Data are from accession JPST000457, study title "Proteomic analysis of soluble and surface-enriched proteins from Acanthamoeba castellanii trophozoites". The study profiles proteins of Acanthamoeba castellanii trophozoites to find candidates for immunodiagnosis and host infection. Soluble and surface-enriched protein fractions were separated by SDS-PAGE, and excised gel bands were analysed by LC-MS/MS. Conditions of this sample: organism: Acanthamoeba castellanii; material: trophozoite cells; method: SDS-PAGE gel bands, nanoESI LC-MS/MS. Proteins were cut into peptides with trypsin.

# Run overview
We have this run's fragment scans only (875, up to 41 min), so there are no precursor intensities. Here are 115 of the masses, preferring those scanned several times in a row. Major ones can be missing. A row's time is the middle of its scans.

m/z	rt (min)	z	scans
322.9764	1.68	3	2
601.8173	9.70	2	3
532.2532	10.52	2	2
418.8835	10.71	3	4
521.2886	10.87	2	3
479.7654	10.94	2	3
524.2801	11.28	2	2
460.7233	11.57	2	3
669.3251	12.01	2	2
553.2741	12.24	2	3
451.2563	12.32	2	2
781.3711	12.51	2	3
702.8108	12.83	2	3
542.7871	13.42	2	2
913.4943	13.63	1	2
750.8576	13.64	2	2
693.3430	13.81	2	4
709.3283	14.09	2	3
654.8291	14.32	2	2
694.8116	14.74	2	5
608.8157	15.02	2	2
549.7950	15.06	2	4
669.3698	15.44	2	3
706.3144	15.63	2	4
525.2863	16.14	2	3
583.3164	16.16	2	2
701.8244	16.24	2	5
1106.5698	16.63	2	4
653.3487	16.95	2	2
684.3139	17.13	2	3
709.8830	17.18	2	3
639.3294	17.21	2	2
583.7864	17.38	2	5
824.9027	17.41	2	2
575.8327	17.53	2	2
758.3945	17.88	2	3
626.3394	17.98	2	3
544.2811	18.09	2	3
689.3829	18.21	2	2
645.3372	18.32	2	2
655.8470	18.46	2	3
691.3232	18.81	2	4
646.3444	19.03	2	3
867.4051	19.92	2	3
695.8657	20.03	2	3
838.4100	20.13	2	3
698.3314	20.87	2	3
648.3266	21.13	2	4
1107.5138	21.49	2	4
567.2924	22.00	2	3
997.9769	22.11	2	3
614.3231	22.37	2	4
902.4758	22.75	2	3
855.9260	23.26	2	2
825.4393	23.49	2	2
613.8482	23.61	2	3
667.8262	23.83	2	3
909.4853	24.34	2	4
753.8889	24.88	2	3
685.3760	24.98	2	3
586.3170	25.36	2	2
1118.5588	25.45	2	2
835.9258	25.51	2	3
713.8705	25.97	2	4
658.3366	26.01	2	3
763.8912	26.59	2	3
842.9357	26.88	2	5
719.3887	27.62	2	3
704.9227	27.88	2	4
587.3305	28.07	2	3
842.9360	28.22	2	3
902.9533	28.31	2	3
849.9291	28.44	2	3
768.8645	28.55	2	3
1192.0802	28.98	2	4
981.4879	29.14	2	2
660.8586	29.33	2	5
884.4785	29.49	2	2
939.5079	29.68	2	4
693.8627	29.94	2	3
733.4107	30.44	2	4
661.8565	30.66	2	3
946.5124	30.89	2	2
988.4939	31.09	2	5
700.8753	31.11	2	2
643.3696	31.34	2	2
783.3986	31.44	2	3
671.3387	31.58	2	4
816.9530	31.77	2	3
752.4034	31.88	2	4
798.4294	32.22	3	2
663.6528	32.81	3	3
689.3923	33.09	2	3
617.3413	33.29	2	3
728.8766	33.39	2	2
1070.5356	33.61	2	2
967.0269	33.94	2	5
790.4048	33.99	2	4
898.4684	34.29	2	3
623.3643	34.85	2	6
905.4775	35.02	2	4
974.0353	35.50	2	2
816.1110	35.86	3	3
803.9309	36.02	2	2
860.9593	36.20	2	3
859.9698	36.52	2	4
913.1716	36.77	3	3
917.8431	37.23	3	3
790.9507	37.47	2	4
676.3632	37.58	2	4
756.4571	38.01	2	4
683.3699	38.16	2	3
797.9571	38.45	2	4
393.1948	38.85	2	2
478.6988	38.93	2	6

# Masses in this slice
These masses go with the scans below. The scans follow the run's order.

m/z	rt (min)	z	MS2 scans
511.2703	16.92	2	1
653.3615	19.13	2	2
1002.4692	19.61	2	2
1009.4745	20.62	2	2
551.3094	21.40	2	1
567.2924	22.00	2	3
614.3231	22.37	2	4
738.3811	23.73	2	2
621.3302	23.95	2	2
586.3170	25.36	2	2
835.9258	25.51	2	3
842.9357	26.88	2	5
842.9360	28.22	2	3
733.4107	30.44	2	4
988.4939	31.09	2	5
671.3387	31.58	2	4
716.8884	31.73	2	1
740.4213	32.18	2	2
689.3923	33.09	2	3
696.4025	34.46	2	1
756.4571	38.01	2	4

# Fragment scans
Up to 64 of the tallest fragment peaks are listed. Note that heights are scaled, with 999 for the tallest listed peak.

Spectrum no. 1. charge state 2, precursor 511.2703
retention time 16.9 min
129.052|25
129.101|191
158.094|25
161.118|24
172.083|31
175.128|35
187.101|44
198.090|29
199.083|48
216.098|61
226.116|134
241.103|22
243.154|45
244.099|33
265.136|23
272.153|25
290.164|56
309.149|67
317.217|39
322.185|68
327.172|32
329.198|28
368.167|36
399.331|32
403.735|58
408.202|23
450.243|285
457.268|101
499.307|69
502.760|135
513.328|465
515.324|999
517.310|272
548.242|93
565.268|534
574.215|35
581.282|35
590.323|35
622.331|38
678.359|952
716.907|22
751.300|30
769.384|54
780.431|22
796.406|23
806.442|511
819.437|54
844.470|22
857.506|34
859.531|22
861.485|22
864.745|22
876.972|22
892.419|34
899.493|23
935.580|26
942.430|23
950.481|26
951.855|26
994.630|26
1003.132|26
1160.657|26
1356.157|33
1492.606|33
Annotated peaks: 158.094 = y1-NH3, 198.090 = b2-H2O, 216.098 = b2, 322.185 = y2, 327.172 = b3-NH3, 403.735 = y6²⁺, 450.243 = y3, 457.268 = b4, 502.760 = parent-NH3²⁺, 548.242 = y4-NH3, 565.268 = y4, 678.359 = y5, 806.442 = y6
First choice: TNKLDQFR, probability 98%

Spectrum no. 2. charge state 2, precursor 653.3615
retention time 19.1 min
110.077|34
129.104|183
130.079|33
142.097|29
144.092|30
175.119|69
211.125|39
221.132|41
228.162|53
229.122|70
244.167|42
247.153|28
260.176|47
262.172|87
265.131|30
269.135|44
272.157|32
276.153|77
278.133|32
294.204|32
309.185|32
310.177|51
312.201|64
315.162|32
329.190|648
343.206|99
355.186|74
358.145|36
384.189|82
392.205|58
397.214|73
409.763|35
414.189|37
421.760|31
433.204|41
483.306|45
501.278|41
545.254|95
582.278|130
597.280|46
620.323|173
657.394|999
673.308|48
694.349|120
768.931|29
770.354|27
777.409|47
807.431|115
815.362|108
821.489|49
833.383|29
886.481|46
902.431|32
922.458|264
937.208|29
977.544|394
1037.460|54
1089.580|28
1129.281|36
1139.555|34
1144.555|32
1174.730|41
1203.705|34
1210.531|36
Annotated peaks: 129.104 = a2, 175.119 = y1, 228.162 = a3, 329.190 = y3, 694.349 = y6, 807.431 = y7, 922.458 = y8, 977.544 = b9
First choice: GVVKDIIHDPGR, probability 90%

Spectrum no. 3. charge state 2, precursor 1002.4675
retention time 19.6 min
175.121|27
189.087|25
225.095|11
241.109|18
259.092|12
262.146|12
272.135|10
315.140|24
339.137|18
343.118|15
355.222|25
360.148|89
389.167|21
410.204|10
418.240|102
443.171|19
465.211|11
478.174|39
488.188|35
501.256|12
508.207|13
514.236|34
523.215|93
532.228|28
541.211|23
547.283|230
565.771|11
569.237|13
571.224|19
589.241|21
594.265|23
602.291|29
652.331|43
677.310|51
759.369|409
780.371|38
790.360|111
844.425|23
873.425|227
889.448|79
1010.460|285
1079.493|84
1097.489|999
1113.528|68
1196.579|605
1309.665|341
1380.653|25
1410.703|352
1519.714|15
Annotated peaks: 175.121 = y1, 189.087 = b2, 225.095 = internal-SH, 262.146 = y2, 339.137 = internal-SHN, 343.118 = b4-NH3, 360.148 = b4, 418.240 = y4, 523.215 = b5, 547.283 = y5, 594.265 = b6, 677.310 = b7-H2O, 759.369 = y7, 790.360 = b8-H2O, 873.425 = y8, 889.448 = b9-H2O, 1010.460 = y9, 1079.493 = y10-H2O, 1097.489 = y10, 1113.528 = b11-H2O, 1196.579 = y11, 1309.665 = y12, 1410.703 = y13
First choice: TSGNYATLVSHNPDEGVSR, probability 99%

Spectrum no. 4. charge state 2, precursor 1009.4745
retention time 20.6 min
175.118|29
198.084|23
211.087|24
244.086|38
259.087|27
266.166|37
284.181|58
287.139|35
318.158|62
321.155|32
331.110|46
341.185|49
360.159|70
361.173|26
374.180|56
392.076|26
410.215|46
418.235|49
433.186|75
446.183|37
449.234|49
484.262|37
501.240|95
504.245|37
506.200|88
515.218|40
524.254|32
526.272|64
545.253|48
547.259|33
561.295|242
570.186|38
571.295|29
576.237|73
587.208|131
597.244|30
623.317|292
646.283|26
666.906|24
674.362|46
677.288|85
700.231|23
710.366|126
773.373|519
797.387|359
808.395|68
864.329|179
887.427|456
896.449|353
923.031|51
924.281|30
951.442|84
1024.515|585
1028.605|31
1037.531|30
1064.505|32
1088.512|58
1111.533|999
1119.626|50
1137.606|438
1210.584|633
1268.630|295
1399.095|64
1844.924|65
Against scan 3, this peptide measures about 14.01 Da heavier. The peaks in common include that scan's y1 and y4. Shifted by that mass: scan 3's y5 to 561.295, y7 to 773.373, y8 to 887.427, y11 to 1210.584.
Annotated peaks: 175.118 = y1, 360.159 = b4, 418.235 = y4, 504.245 = y9-NH3²⁺, 506.200 = b5-NH3, 547.259 = y10-H2O²⁺, 561.295 = y5, 576.237 = b6-H2O, 623.317 = b12²⁺, 677.288 = b7-H2O, 773.373 = y7, 808.395 = b8, 887.427 = y8, 1024.515 = y9, 1111.533 = y10, 1210.584 = y11
First choice: TSGNYATLVSHNPDE[Methyl]GVSR, probability 90%

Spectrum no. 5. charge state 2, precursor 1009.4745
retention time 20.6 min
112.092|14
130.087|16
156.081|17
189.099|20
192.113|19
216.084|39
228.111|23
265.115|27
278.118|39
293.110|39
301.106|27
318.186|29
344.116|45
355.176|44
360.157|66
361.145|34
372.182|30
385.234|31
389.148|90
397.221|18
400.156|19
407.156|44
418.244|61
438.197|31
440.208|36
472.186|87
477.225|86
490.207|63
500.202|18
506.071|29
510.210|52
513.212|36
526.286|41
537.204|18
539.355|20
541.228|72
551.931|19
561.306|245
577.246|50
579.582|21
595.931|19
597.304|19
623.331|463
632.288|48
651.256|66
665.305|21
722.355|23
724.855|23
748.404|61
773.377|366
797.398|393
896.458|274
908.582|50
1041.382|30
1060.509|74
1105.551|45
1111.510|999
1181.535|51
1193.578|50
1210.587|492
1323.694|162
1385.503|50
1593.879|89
Annotated peaks: 278.118 = internal-NY, 360.157 = b4, 418.244 = y4, 561.306 = y5, 577.246 = b6-NH3, 597.304 = y11-NH3²⁺, 748.404 = y14²⁺, 773.377 = y7, 1111.510 = y10, 1193.578 = y11-NH3, 1210.587 = y11, 1323.694 = y12
First choice: TSGNYATLVSHNPDE[Methyl]GVSR, probability 40%

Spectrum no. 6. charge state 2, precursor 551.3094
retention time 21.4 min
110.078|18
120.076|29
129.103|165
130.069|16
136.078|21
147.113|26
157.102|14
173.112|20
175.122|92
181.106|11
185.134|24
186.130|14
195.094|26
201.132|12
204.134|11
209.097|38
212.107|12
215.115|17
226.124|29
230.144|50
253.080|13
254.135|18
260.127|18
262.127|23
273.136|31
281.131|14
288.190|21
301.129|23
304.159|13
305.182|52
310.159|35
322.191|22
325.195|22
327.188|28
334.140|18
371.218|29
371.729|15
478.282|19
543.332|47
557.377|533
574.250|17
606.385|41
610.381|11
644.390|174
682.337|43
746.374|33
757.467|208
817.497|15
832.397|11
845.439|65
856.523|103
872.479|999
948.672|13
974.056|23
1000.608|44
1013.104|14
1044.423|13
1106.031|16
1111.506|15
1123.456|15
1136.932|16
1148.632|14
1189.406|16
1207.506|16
Annotated peaks: 175.122 = y1, 230.144 = b2, 327.188 = b6-H2O²⁺, 644.390 = y5, 757.467 = y6, 872.479 = y7, 1000.608 = y8
First choice: TKDIVNE[Methyl]LR, probability 85%

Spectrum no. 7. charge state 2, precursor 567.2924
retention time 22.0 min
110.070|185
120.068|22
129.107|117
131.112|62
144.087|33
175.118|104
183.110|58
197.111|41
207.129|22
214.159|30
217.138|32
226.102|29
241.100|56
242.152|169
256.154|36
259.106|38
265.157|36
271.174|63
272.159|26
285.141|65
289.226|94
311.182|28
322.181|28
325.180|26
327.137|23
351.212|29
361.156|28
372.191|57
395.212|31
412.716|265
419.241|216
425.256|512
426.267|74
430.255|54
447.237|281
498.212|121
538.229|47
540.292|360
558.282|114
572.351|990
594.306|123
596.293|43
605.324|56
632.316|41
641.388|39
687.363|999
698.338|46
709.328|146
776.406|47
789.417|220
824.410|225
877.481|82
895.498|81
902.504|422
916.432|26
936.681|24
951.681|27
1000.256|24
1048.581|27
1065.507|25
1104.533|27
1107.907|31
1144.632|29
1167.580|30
Annotated peaks: 110.070 = imm(H), 175.118 = y1, 183.110 = a2, 271.174 = y2-NH3, 285.141 = internal-HF, 412.716 = y6²⁺, 419.241 = a4, 425.256 = y3, 426.267 = y3 M+1, 447.237 = b4, 540.292 = y4, 558.282 = parent-H2O²⁺, 594.306 = b5, 687.363 = y5, 709.328 = b6, 824.410 = y6
First choice: [Gln->pyro-Glu]-QVVHFDHIR, probability 95%

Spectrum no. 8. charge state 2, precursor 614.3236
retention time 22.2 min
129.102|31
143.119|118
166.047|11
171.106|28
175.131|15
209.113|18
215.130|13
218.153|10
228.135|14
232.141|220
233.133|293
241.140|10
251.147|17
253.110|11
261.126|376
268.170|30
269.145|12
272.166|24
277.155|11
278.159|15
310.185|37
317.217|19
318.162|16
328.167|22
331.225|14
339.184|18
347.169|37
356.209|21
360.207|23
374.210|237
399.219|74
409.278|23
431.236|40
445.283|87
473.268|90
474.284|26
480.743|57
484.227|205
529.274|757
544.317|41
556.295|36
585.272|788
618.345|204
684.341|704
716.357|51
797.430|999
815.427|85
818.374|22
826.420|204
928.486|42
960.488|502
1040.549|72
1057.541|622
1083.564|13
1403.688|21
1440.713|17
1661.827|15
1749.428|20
Annotated peaks: 143.119 = a2, 232.141 = y2, 233.133 = internal-PY-CO, 261.126 = internal-PY, 268.170 = b3, 277.155 = internal-YL, 347.169 = y3, 374.210 = internal-IPY, 399.219 = y7²⁺, 431.236 = b4, 480.743 = y8²⁺, 484.227 = y4, 529.274 = y9²⁺, 544.317 = b5, 585.272 = y5, 684.341 = y6, 797.430 = y7, 960.488 = y8, 1057.541 = y9
First choice: GIPYLVTHDGR, probability 99%

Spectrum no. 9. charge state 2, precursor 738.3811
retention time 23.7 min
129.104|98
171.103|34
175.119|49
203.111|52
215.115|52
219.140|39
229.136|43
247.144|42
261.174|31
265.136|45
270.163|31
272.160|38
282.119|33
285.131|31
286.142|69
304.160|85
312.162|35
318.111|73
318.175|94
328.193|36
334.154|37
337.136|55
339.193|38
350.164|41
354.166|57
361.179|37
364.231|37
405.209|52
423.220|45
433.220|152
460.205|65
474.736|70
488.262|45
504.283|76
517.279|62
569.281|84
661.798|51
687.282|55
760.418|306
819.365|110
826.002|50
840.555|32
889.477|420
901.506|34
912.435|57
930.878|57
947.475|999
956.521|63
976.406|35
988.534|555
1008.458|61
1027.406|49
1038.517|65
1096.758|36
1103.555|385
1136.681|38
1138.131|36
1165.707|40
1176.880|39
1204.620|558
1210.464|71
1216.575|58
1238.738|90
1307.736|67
Annotated peaks: 175.119 = y1, 272.160 = b3, 304.160 = y2, 760.418 = y6, 889.477 = y7, 988.534 = y8, 1103.555 = y9, 1204.620 = y10
First choice: VATTDVELTVE[Methyl]ER, probability 30% / VATTDVELTVEE[Methyl]R, probability 30%
These differ only in where the modification sits.

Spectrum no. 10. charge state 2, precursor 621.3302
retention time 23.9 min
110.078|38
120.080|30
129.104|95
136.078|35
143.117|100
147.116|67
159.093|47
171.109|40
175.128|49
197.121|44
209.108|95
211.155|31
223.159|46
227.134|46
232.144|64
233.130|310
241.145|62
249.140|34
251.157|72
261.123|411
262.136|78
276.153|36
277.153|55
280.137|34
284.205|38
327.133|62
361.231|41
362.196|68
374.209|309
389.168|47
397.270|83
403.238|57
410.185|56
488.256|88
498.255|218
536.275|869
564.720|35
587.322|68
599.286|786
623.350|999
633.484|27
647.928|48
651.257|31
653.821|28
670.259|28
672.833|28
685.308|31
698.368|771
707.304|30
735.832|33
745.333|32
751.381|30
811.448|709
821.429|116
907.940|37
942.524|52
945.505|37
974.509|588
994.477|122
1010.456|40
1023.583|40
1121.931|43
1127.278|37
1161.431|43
Annotated peaks: no assignments
First choice: no reliable match

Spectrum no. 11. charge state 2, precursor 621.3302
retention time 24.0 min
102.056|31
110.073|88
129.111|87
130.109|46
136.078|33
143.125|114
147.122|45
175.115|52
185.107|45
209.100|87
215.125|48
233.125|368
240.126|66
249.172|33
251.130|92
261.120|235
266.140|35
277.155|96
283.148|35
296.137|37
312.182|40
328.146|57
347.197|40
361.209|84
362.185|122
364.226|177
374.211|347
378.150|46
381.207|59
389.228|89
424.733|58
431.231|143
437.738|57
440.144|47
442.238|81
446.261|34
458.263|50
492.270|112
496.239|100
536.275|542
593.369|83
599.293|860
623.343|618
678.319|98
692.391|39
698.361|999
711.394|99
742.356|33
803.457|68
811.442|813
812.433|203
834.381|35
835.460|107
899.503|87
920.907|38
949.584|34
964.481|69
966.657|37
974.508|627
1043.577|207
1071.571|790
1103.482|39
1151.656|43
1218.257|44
Annotated peaks: no assignments
First choice: no confident match

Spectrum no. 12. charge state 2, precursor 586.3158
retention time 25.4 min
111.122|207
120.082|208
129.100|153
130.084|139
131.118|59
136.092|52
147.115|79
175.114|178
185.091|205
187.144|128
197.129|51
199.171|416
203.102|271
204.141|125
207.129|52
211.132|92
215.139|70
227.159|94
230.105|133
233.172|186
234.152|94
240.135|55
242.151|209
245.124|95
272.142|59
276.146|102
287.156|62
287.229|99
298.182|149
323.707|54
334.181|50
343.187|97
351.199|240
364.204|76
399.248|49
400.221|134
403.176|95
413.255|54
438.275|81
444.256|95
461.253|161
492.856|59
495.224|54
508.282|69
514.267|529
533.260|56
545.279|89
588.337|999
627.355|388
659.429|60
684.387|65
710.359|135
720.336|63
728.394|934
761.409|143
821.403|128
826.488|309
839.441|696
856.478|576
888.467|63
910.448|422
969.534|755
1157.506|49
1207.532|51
Annotated peaks: 120.082 = imm(F), 129.100 = y1-H2O, 130.084 = y1-NH3, 147.115 = y1, 175.114 = a2, 185.091 = b2-H2O, 187.144 = internal-TL-CO, 197.129 = internal-TL-H2O, 203.102 = b2, 204.141 = y2, 215.139 = internal-TL, 242.151 = internal-LQ, 298.182 = b3-H2O, 334.181 = y3-NH3, 351.199 = y3, 444.256 = b4, 514.267 = y4, 545.279 = b5, 627.355 = y5, 728.394 = y6, 839.441 = y7-NH3, 856.478 = y7, 969.534 = y8
First choice: TTLQTIYFGK, probability 99%

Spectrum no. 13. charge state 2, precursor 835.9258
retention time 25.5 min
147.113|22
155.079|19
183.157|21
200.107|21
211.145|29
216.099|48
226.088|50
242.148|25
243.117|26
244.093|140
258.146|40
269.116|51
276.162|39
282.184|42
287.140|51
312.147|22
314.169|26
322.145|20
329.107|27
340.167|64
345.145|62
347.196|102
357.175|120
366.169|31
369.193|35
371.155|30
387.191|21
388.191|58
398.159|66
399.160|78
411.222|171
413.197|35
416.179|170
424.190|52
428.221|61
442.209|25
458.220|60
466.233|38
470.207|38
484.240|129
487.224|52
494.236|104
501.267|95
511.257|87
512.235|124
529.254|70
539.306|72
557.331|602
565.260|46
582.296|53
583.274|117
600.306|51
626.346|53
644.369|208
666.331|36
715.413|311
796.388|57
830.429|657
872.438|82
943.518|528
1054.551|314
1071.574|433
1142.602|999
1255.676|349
Annotated peaks: 147.113 = y1, 155.079 = b2-H2O, 200.107 = internal-AQ, 211.145 = internal-PL, 216.099 = internal-TN, 226.088 = internal-NE-H2O, 242.148 = internal-QL, 244.093 = internal-NE, 258.146 = y2-H2O, 269.116 = b3-H2O, 276.162 = y2, 282.184 = internal-PLA, 287.140 = b3, 314.169 = internal-ELA, 345.145 = internal-TNE, 347.196 = y3, 357.175 = internal-NEL, 371.155 = internal-DASP, 387.191 = internal-LDAS, 388.191 = a4, 398.159 = b4-H2O, 399.160 = b4-NH3, 411.222 = internal-PLAE, 416.179 = b4, 428.221 = internal-NELA, 458.220 = internal-TNEL, 501.267 = a5, 511.257 = b5-H2O, 512.235 = b5-NH3, 529.254 = b5, 539.306 = y5-H2O, 557.331 = y5, 582.296 = b6-H2O, 583.274 = b6-NH3, 600.306 = b6, 626.346 = y6-H2O, 644.369 = y6, 715.413 = y7, 830.429 = y8, 943.518 = y9, 1054.551 = y10-NH3, 1071.574 = y10, 1142.602 = y11, 1255.676 = y12
First choice: ATNELAQLDASPLAEK, probability 99%

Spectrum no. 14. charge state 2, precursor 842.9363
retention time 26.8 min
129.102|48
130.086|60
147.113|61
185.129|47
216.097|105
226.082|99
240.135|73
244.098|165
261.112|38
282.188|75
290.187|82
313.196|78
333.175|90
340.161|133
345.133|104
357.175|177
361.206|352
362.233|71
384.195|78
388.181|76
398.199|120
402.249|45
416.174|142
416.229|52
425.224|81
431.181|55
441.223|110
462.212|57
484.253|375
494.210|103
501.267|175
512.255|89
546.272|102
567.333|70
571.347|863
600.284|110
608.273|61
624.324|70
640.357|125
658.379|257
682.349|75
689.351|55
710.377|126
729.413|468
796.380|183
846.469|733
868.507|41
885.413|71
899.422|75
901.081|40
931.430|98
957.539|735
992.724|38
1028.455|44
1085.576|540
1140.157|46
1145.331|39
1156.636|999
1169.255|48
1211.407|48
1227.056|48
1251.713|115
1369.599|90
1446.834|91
Relative to scan 13, this peptide measures about 14.02 Da heavier. Recurring here: that scan's b4 and y1. Shifted by that mass: that scan's y5 to 571.347, y6 to 658.379, y9 to 957.539, y10 to 1085.576, y11 to 1156.636.
Annotated peaks: 129.102 = y1-H2O, 130.086 = y1-NH3, 147.113 = y1, 185.129 = internal-LA, 216.097 = internal-TN, 357.175 = internal-NEL, 361.206 = y3, 388.181 = a4, 416.174 = b4, 571.347 = y5, 600.284 = b6, 640.357 = y6-H2O, 658.379 = y6, 729.413 = y7, 957.539 = y9, 1085.576 = y10, 1156.636 = y11, 1251.713 = y12-H2O
First choice: ATNELAQLDASPLAE[Methyl]K, probability 85%

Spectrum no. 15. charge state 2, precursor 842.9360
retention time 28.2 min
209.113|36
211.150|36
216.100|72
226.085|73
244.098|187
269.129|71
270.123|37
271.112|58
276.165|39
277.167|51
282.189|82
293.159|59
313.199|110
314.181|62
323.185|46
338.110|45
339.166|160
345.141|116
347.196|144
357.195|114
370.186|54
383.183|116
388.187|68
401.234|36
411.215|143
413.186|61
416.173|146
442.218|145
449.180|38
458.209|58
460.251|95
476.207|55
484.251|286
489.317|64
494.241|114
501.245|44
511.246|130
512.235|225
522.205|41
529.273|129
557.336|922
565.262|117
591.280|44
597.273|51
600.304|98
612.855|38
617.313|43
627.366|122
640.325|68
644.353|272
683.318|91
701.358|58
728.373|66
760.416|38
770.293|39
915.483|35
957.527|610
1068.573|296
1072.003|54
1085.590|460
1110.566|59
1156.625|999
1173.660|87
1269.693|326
Annotated peaks: no assignments
First choice: no peptide assigned

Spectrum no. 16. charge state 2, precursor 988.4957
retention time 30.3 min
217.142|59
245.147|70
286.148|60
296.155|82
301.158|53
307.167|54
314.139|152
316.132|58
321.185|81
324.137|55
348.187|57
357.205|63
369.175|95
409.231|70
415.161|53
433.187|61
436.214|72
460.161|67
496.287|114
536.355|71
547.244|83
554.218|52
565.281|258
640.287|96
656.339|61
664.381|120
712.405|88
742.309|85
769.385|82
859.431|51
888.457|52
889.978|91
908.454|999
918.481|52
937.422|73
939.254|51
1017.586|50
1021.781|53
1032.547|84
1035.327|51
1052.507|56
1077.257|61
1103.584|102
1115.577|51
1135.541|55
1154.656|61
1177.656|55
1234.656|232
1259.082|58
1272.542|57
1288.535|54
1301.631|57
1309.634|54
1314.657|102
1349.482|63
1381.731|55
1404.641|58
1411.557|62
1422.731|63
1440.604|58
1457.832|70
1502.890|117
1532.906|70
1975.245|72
Annotated peaks: 286.148 = a3, 314.139 = b3, 321.185 = y3, 409.231 = b4-H2O, 547.244 = y5-H2O, 565.281 = y5, 742.309 = b7, 908.454 = y8, 1103.584 = y10-H2O, 1234.656 = y11
First choice: GQQLADELNVPFVE[Methyl]TSSK, probability 40%

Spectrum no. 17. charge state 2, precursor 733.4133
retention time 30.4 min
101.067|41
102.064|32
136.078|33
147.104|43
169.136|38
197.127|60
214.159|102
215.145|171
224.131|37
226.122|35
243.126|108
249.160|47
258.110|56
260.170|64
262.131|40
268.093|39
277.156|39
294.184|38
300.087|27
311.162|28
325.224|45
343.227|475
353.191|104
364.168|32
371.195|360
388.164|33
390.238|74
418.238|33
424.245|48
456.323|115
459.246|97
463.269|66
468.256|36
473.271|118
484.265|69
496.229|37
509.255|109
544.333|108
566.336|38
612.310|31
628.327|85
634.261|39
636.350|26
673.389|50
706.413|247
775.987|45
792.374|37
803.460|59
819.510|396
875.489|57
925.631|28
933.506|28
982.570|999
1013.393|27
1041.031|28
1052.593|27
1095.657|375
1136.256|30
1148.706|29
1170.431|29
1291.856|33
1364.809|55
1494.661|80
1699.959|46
Annotated peaks: 136.078 = imm(Y), 169.136 = internal-PV-CO, 197.127 = internal-PV, 215.145 = a2, 243.126 = b2, 249.160 = internal-IY-CO, 258.110 = internal-EQ, 277.156 = internal-IY, 325.224 = y3-H2O, 343.227 = y3, 353.191 = b3-H2O, 371.195 = b3, 390.238 = internal-IYL, 456.323 = y4, 484.265 = b4, 706.413 = y6, 819.510 = y7, 982.570 = y8, 1095.657 = y9
First choice: LEQIYLYSLPVK, probability 99%

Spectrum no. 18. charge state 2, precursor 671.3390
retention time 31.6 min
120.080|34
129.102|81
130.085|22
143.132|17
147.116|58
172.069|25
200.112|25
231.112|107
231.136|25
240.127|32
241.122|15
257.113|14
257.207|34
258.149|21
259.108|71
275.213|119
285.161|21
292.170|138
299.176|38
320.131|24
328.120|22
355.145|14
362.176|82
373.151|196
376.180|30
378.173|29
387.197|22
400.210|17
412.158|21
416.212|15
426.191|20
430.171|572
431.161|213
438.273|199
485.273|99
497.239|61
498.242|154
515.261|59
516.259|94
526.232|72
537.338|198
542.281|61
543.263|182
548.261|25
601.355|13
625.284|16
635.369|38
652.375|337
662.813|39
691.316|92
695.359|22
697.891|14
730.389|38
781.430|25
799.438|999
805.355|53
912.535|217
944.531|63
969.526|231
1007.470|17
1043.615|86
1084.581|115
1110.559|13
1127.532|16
Annotated peaks: 120.080 = imm(F), 129.102 = y1-H2O, 130.085 = y1-NH3, 147.116 = y1, 172.069 = internal-NG, 231.112 = a2, 259.108 = b2, 275.213 = y2, 285.161 = internal-NGL, 292.170 = internal-YK, 355.145 = b3-H2O, 362.176 = internal-FDV, 373.151 = b3, 378.173 = internal-DVY, 400.210 = y6²⁺, 412.158 = b4-H2O, 430.171 = b4, 438.273 = y3, 485.273 = y8²⁺, 515.261 = a5, 526.232 = b5-NH3, 537.338 = y4, 542.281 = y9²⁺, 543.263 = b5, 652.375 = y5, 662.813 = parent-NH3²⁺, 781.430 = y6-H2O, 799.438 = y6, 805.355 = b7, 912.535 = y7, 969.526 = y8
First choice: [Gln->pyro-Glu]-QFNGLFDVYKK, probability 99%

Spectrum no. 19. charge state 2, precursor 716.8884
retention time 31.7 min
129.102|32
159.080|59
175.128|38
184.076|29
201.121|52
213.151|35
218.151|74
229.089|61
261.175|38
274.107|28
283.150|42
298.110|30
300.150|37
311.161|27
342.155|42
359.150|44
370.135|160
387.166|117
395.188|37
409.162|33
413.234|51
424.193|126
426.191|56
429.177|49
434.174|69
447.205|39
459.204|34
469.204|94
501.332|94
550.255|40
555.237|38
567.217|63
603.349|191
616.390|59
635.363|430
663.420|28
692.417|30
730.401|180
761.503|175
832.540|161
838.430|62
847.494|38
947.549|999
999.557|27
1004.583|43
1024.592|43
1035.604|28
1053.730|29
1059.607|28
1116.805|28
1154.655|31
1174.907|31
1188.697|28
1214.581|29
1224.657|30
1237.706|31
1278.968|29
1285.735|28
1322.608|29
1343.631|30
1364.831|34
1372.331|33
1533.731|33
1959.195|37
Annotated peaks: 129.102 = y1-H2O, 159.080 = b2, 201.121 = y2-NH3, 218.151 = y2, 370.135 = b4-NH3, 387.166 = b4, 469.204 = b5-NH3, 501.332 = y5, 761.503 = y7, 832.540 = y8, 947.549 = y9
First choice: TGNNVDALFLAVAK, probability 99%

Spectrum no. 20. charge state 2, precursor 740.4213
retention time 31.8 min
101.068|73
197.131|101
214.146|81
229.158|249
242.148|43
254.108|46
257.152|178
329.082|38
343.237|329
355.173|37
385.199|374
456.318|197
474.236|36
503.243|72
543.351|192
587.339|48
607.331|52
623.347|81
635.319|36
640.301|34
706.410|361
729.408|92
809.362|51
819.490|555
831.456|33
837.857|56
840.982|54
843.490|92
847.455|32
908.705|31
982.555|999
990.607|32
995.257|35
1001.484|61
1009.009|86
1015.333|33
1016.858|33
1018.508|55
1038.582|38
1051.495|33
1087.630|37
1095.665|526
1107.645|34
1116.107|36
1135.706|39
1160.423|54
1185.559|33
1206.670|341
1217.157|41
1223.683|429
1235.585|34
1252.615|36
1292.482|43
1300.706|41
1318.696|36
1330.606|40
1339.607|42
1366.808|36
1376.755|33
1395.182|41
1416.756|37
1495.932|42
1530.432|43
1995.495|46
Relative to scan 17, the neutral mass is about 14.02 Da heavier. Recurring here: that scan's y4, y6, y7, y8 and y9.
Annotated peaks: 101.068 = imm(Q), 197.131 = internal-PV, 229.158 = a2, 242.148 = internal-QI, 257.152 = b2, 343.237 = y3, 385.199 = b3, 456.318 = y4, 543.351 = y5, 706.410 = y6, 819.490 = y7, 982.555 = y8, 1095.665 = y9, 1206.670 = y10-NH3, 1223.683 = y10, 1366.808 = y11
First choice: LE[Methyl]QIYLYSLPVK, probability 90%

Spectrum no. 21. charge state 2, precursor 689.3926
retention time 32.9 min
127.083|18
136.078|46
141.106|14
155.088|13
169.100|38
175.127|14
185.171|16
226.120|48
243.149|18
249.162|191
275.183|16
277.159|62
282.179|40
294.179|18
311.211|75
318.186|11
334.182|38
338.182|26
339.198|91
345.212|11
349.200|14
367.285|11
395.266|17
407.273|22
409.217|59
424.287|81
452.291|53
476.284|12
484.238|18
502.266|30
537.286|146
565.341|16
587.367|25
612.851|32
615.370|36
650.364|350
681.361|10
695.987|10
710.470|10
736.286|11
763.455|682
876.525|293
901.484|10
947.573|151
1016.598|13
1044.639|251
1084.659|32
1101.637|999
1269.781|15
Annotated peaks: 136.078 = imm(Y), 141.106 = internal-PA-CO, 169.100 = internal-PA, 175.127 = y1, 226.120 = internal-GPA, 249.162 = a2, 277.159 = b2, 282.179 = internal-PAI, 334.182 = b3, 338.182 = y2, 395.266 = internal-PAIL, 409.217 = y3, 484.238 = b5-H2O, 502.266 = b5, 537.286 = y4, 587.367 = a6, 615.370 = b6, 650.364 = y5, 763.455 = y6, 876.525 = y7, 947.573 = y8, 1044.639 = y9, 1084.659 = y10-NH3, 1101.637 = y10
First choice: YLGPAILLQAYR, probability 99%

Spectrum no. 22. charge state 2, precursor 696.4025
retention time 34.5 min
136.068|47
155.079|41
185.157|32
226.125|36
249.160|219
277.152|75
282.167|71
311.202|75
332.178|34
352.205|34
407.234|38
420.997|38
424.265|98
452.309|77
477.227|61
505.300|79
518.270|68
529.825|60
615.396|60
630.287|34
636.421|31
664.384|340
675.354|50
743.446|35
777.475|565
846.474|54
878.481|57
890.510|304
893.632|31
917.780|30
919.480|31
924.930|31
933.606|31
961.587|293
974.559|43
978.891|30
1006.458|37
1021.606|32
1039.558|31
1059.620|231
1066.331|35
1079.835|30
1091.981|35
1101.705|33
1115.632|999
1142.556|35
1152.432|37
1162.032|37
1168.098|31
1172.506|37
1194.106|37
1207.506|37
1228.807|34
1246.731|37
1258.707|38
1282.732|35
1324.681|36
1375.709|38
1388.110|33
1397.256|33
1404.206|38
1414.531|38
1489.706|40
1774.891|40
Against scan 21, the neutral mass is about 14.02 Da heavier. The peaks in common include scan 21's b2. Shifted by that mass: that scan's y2 to 352.205, y5 to 664.384, y6 to 777.475, y8 to 961.587.
Annotated peaks: 155.079 = internal-GP, 249.160 = a2, 277.152 = b2, 352.205 = y2, 529.825 = y9²⁺, 664.384 = y5, 777.475 = y6, 890.510 = y7, 961.587 = y8, 1115.632 = y10
First choice: YLGPAILLQAYR[Methyl], probability 85%

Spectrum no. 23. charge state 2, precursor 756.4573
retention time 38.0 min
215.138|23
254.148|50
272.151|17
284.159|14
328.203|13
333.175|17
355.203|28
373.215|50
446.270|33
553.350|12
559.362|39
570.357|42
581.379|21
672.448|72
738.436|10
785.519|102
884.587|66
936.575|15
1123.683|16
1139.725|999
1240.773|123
Annotated peaks: no assignments
First choice: unknown

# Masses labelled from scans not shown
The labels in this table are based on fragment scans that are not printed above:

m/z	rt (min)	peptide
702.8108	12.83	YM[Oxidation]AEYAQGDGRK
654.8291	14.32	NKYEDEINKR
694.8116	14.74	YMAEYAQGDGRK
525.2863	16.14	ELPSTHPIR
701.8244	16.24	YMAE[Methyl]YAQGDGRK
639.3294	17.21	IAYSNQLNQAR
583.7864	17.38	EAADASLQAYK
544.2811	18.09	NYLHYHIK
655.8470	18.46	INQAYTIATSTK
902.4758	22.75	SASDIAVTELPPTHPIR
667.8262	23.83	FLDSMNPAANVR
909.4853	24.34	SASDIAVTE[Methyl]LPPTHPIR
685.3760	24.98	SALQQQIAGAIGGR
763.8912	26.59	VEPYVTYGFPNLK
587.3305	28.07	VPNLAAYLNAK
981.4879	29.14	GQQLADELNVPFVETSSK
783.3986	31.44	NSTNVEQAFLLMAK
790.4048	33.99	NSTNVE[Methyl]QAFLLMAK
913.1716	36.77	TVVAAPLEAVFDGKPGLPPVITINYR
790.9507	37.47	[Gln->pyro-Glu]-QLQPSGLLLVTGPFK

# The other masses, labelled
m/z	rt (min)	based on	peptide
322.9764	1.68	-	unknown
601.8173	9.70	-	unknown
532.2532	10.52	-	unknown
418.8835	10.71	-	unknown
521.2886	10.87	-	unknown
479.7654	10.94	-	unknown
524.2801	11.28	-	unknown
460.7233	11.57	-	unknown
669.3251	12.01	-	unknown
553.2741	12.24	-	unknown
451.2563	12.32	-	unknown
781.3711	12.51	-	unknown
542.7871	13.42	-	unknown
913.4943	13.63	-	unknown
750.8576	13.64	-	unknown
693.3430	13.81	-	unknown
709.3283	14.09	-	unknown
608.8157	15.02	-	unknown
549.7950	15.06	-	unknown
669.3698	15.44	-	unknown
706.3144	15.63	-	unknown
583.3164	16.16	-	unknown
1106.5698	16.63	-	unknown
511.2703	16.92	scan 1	TNKLDQFR
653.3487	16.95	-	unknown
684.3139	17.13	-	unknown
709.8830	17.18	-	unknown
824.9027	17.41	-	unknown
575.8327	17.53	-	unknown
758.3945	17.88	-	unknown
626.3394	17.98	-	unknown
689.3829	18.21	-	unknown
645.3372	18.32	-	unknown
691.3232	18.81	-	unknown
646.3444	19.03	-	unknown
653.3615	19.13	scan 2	GVVKDIIHDPGR
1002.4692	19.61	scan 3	TSGNYATLVSHNPDEGVSR
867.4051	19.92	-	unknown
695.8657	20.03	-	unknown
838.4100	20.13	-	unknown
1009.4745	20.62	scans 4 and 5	TSGNYATLVSHNPDE[Methyl]GVSR
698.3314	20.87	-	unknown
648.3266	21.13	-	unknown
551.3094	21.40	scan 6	TKDIVNE[Methyl]LR
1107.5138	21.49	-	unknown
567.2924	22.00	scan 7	[Gln->pyro-Glu]-QVVHFDHIR
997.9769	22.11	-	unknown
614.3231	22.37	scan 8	GIPYLVTHDGR
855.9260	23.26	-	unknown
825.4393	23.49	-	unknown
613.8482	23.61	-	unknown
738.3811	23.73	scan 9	VATTDVELTVE[Methyl]ER (only a guess)
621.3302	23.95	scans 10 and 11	unknown
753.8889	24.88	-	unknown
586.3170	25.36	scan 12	TTLQTIYFGK
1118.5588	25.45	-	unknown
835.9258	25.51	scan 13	ATNELAQLDASPLAEK
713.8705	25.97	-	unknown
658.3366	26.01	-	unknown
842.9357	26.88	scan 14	ATNELAQLDASPLAE[Methyl]K
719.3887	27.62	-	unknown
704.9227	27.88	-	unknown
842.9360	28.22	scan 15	unknown
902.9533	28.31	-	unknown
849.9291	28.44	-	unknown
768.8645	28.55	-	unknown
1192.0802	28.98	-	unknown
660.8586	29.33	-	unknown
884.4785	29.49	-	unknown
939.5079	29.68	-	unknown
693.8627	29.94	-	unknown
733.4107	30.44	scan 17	LEQIYLYSLPVK
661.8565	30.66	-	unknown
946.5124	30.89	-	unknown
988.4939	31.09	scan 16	GQQLADELNVPFVE[Methyl]TSSK (only a guess)
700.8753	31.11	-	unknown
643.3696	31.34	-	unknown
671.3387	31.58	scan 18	[Gln->pyro-Glu]-QFNGLFDVYKK
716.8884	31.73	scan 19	TGNNVDALFLAVAK
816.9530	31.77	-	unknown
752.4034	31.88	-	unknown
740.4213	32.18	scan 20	LE[Methyl]QIYLYSLPVK
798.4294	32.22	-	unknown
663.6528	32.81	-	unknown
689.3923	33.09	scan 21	YLGPAILLQAYR
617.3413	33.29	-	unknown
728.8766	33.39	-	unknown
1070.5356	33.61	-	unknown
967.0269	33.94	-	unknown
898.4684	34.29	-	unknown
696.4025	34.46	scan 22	YLGPAILLQAYR[Methyl]
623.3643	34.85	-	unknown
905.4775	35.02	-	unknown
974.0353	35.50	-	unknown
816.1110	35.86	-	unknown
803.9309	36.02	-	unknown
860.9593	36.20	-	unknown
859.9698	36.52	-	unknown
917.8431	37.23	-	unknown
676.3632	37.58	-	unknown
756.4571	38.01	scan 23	unknown
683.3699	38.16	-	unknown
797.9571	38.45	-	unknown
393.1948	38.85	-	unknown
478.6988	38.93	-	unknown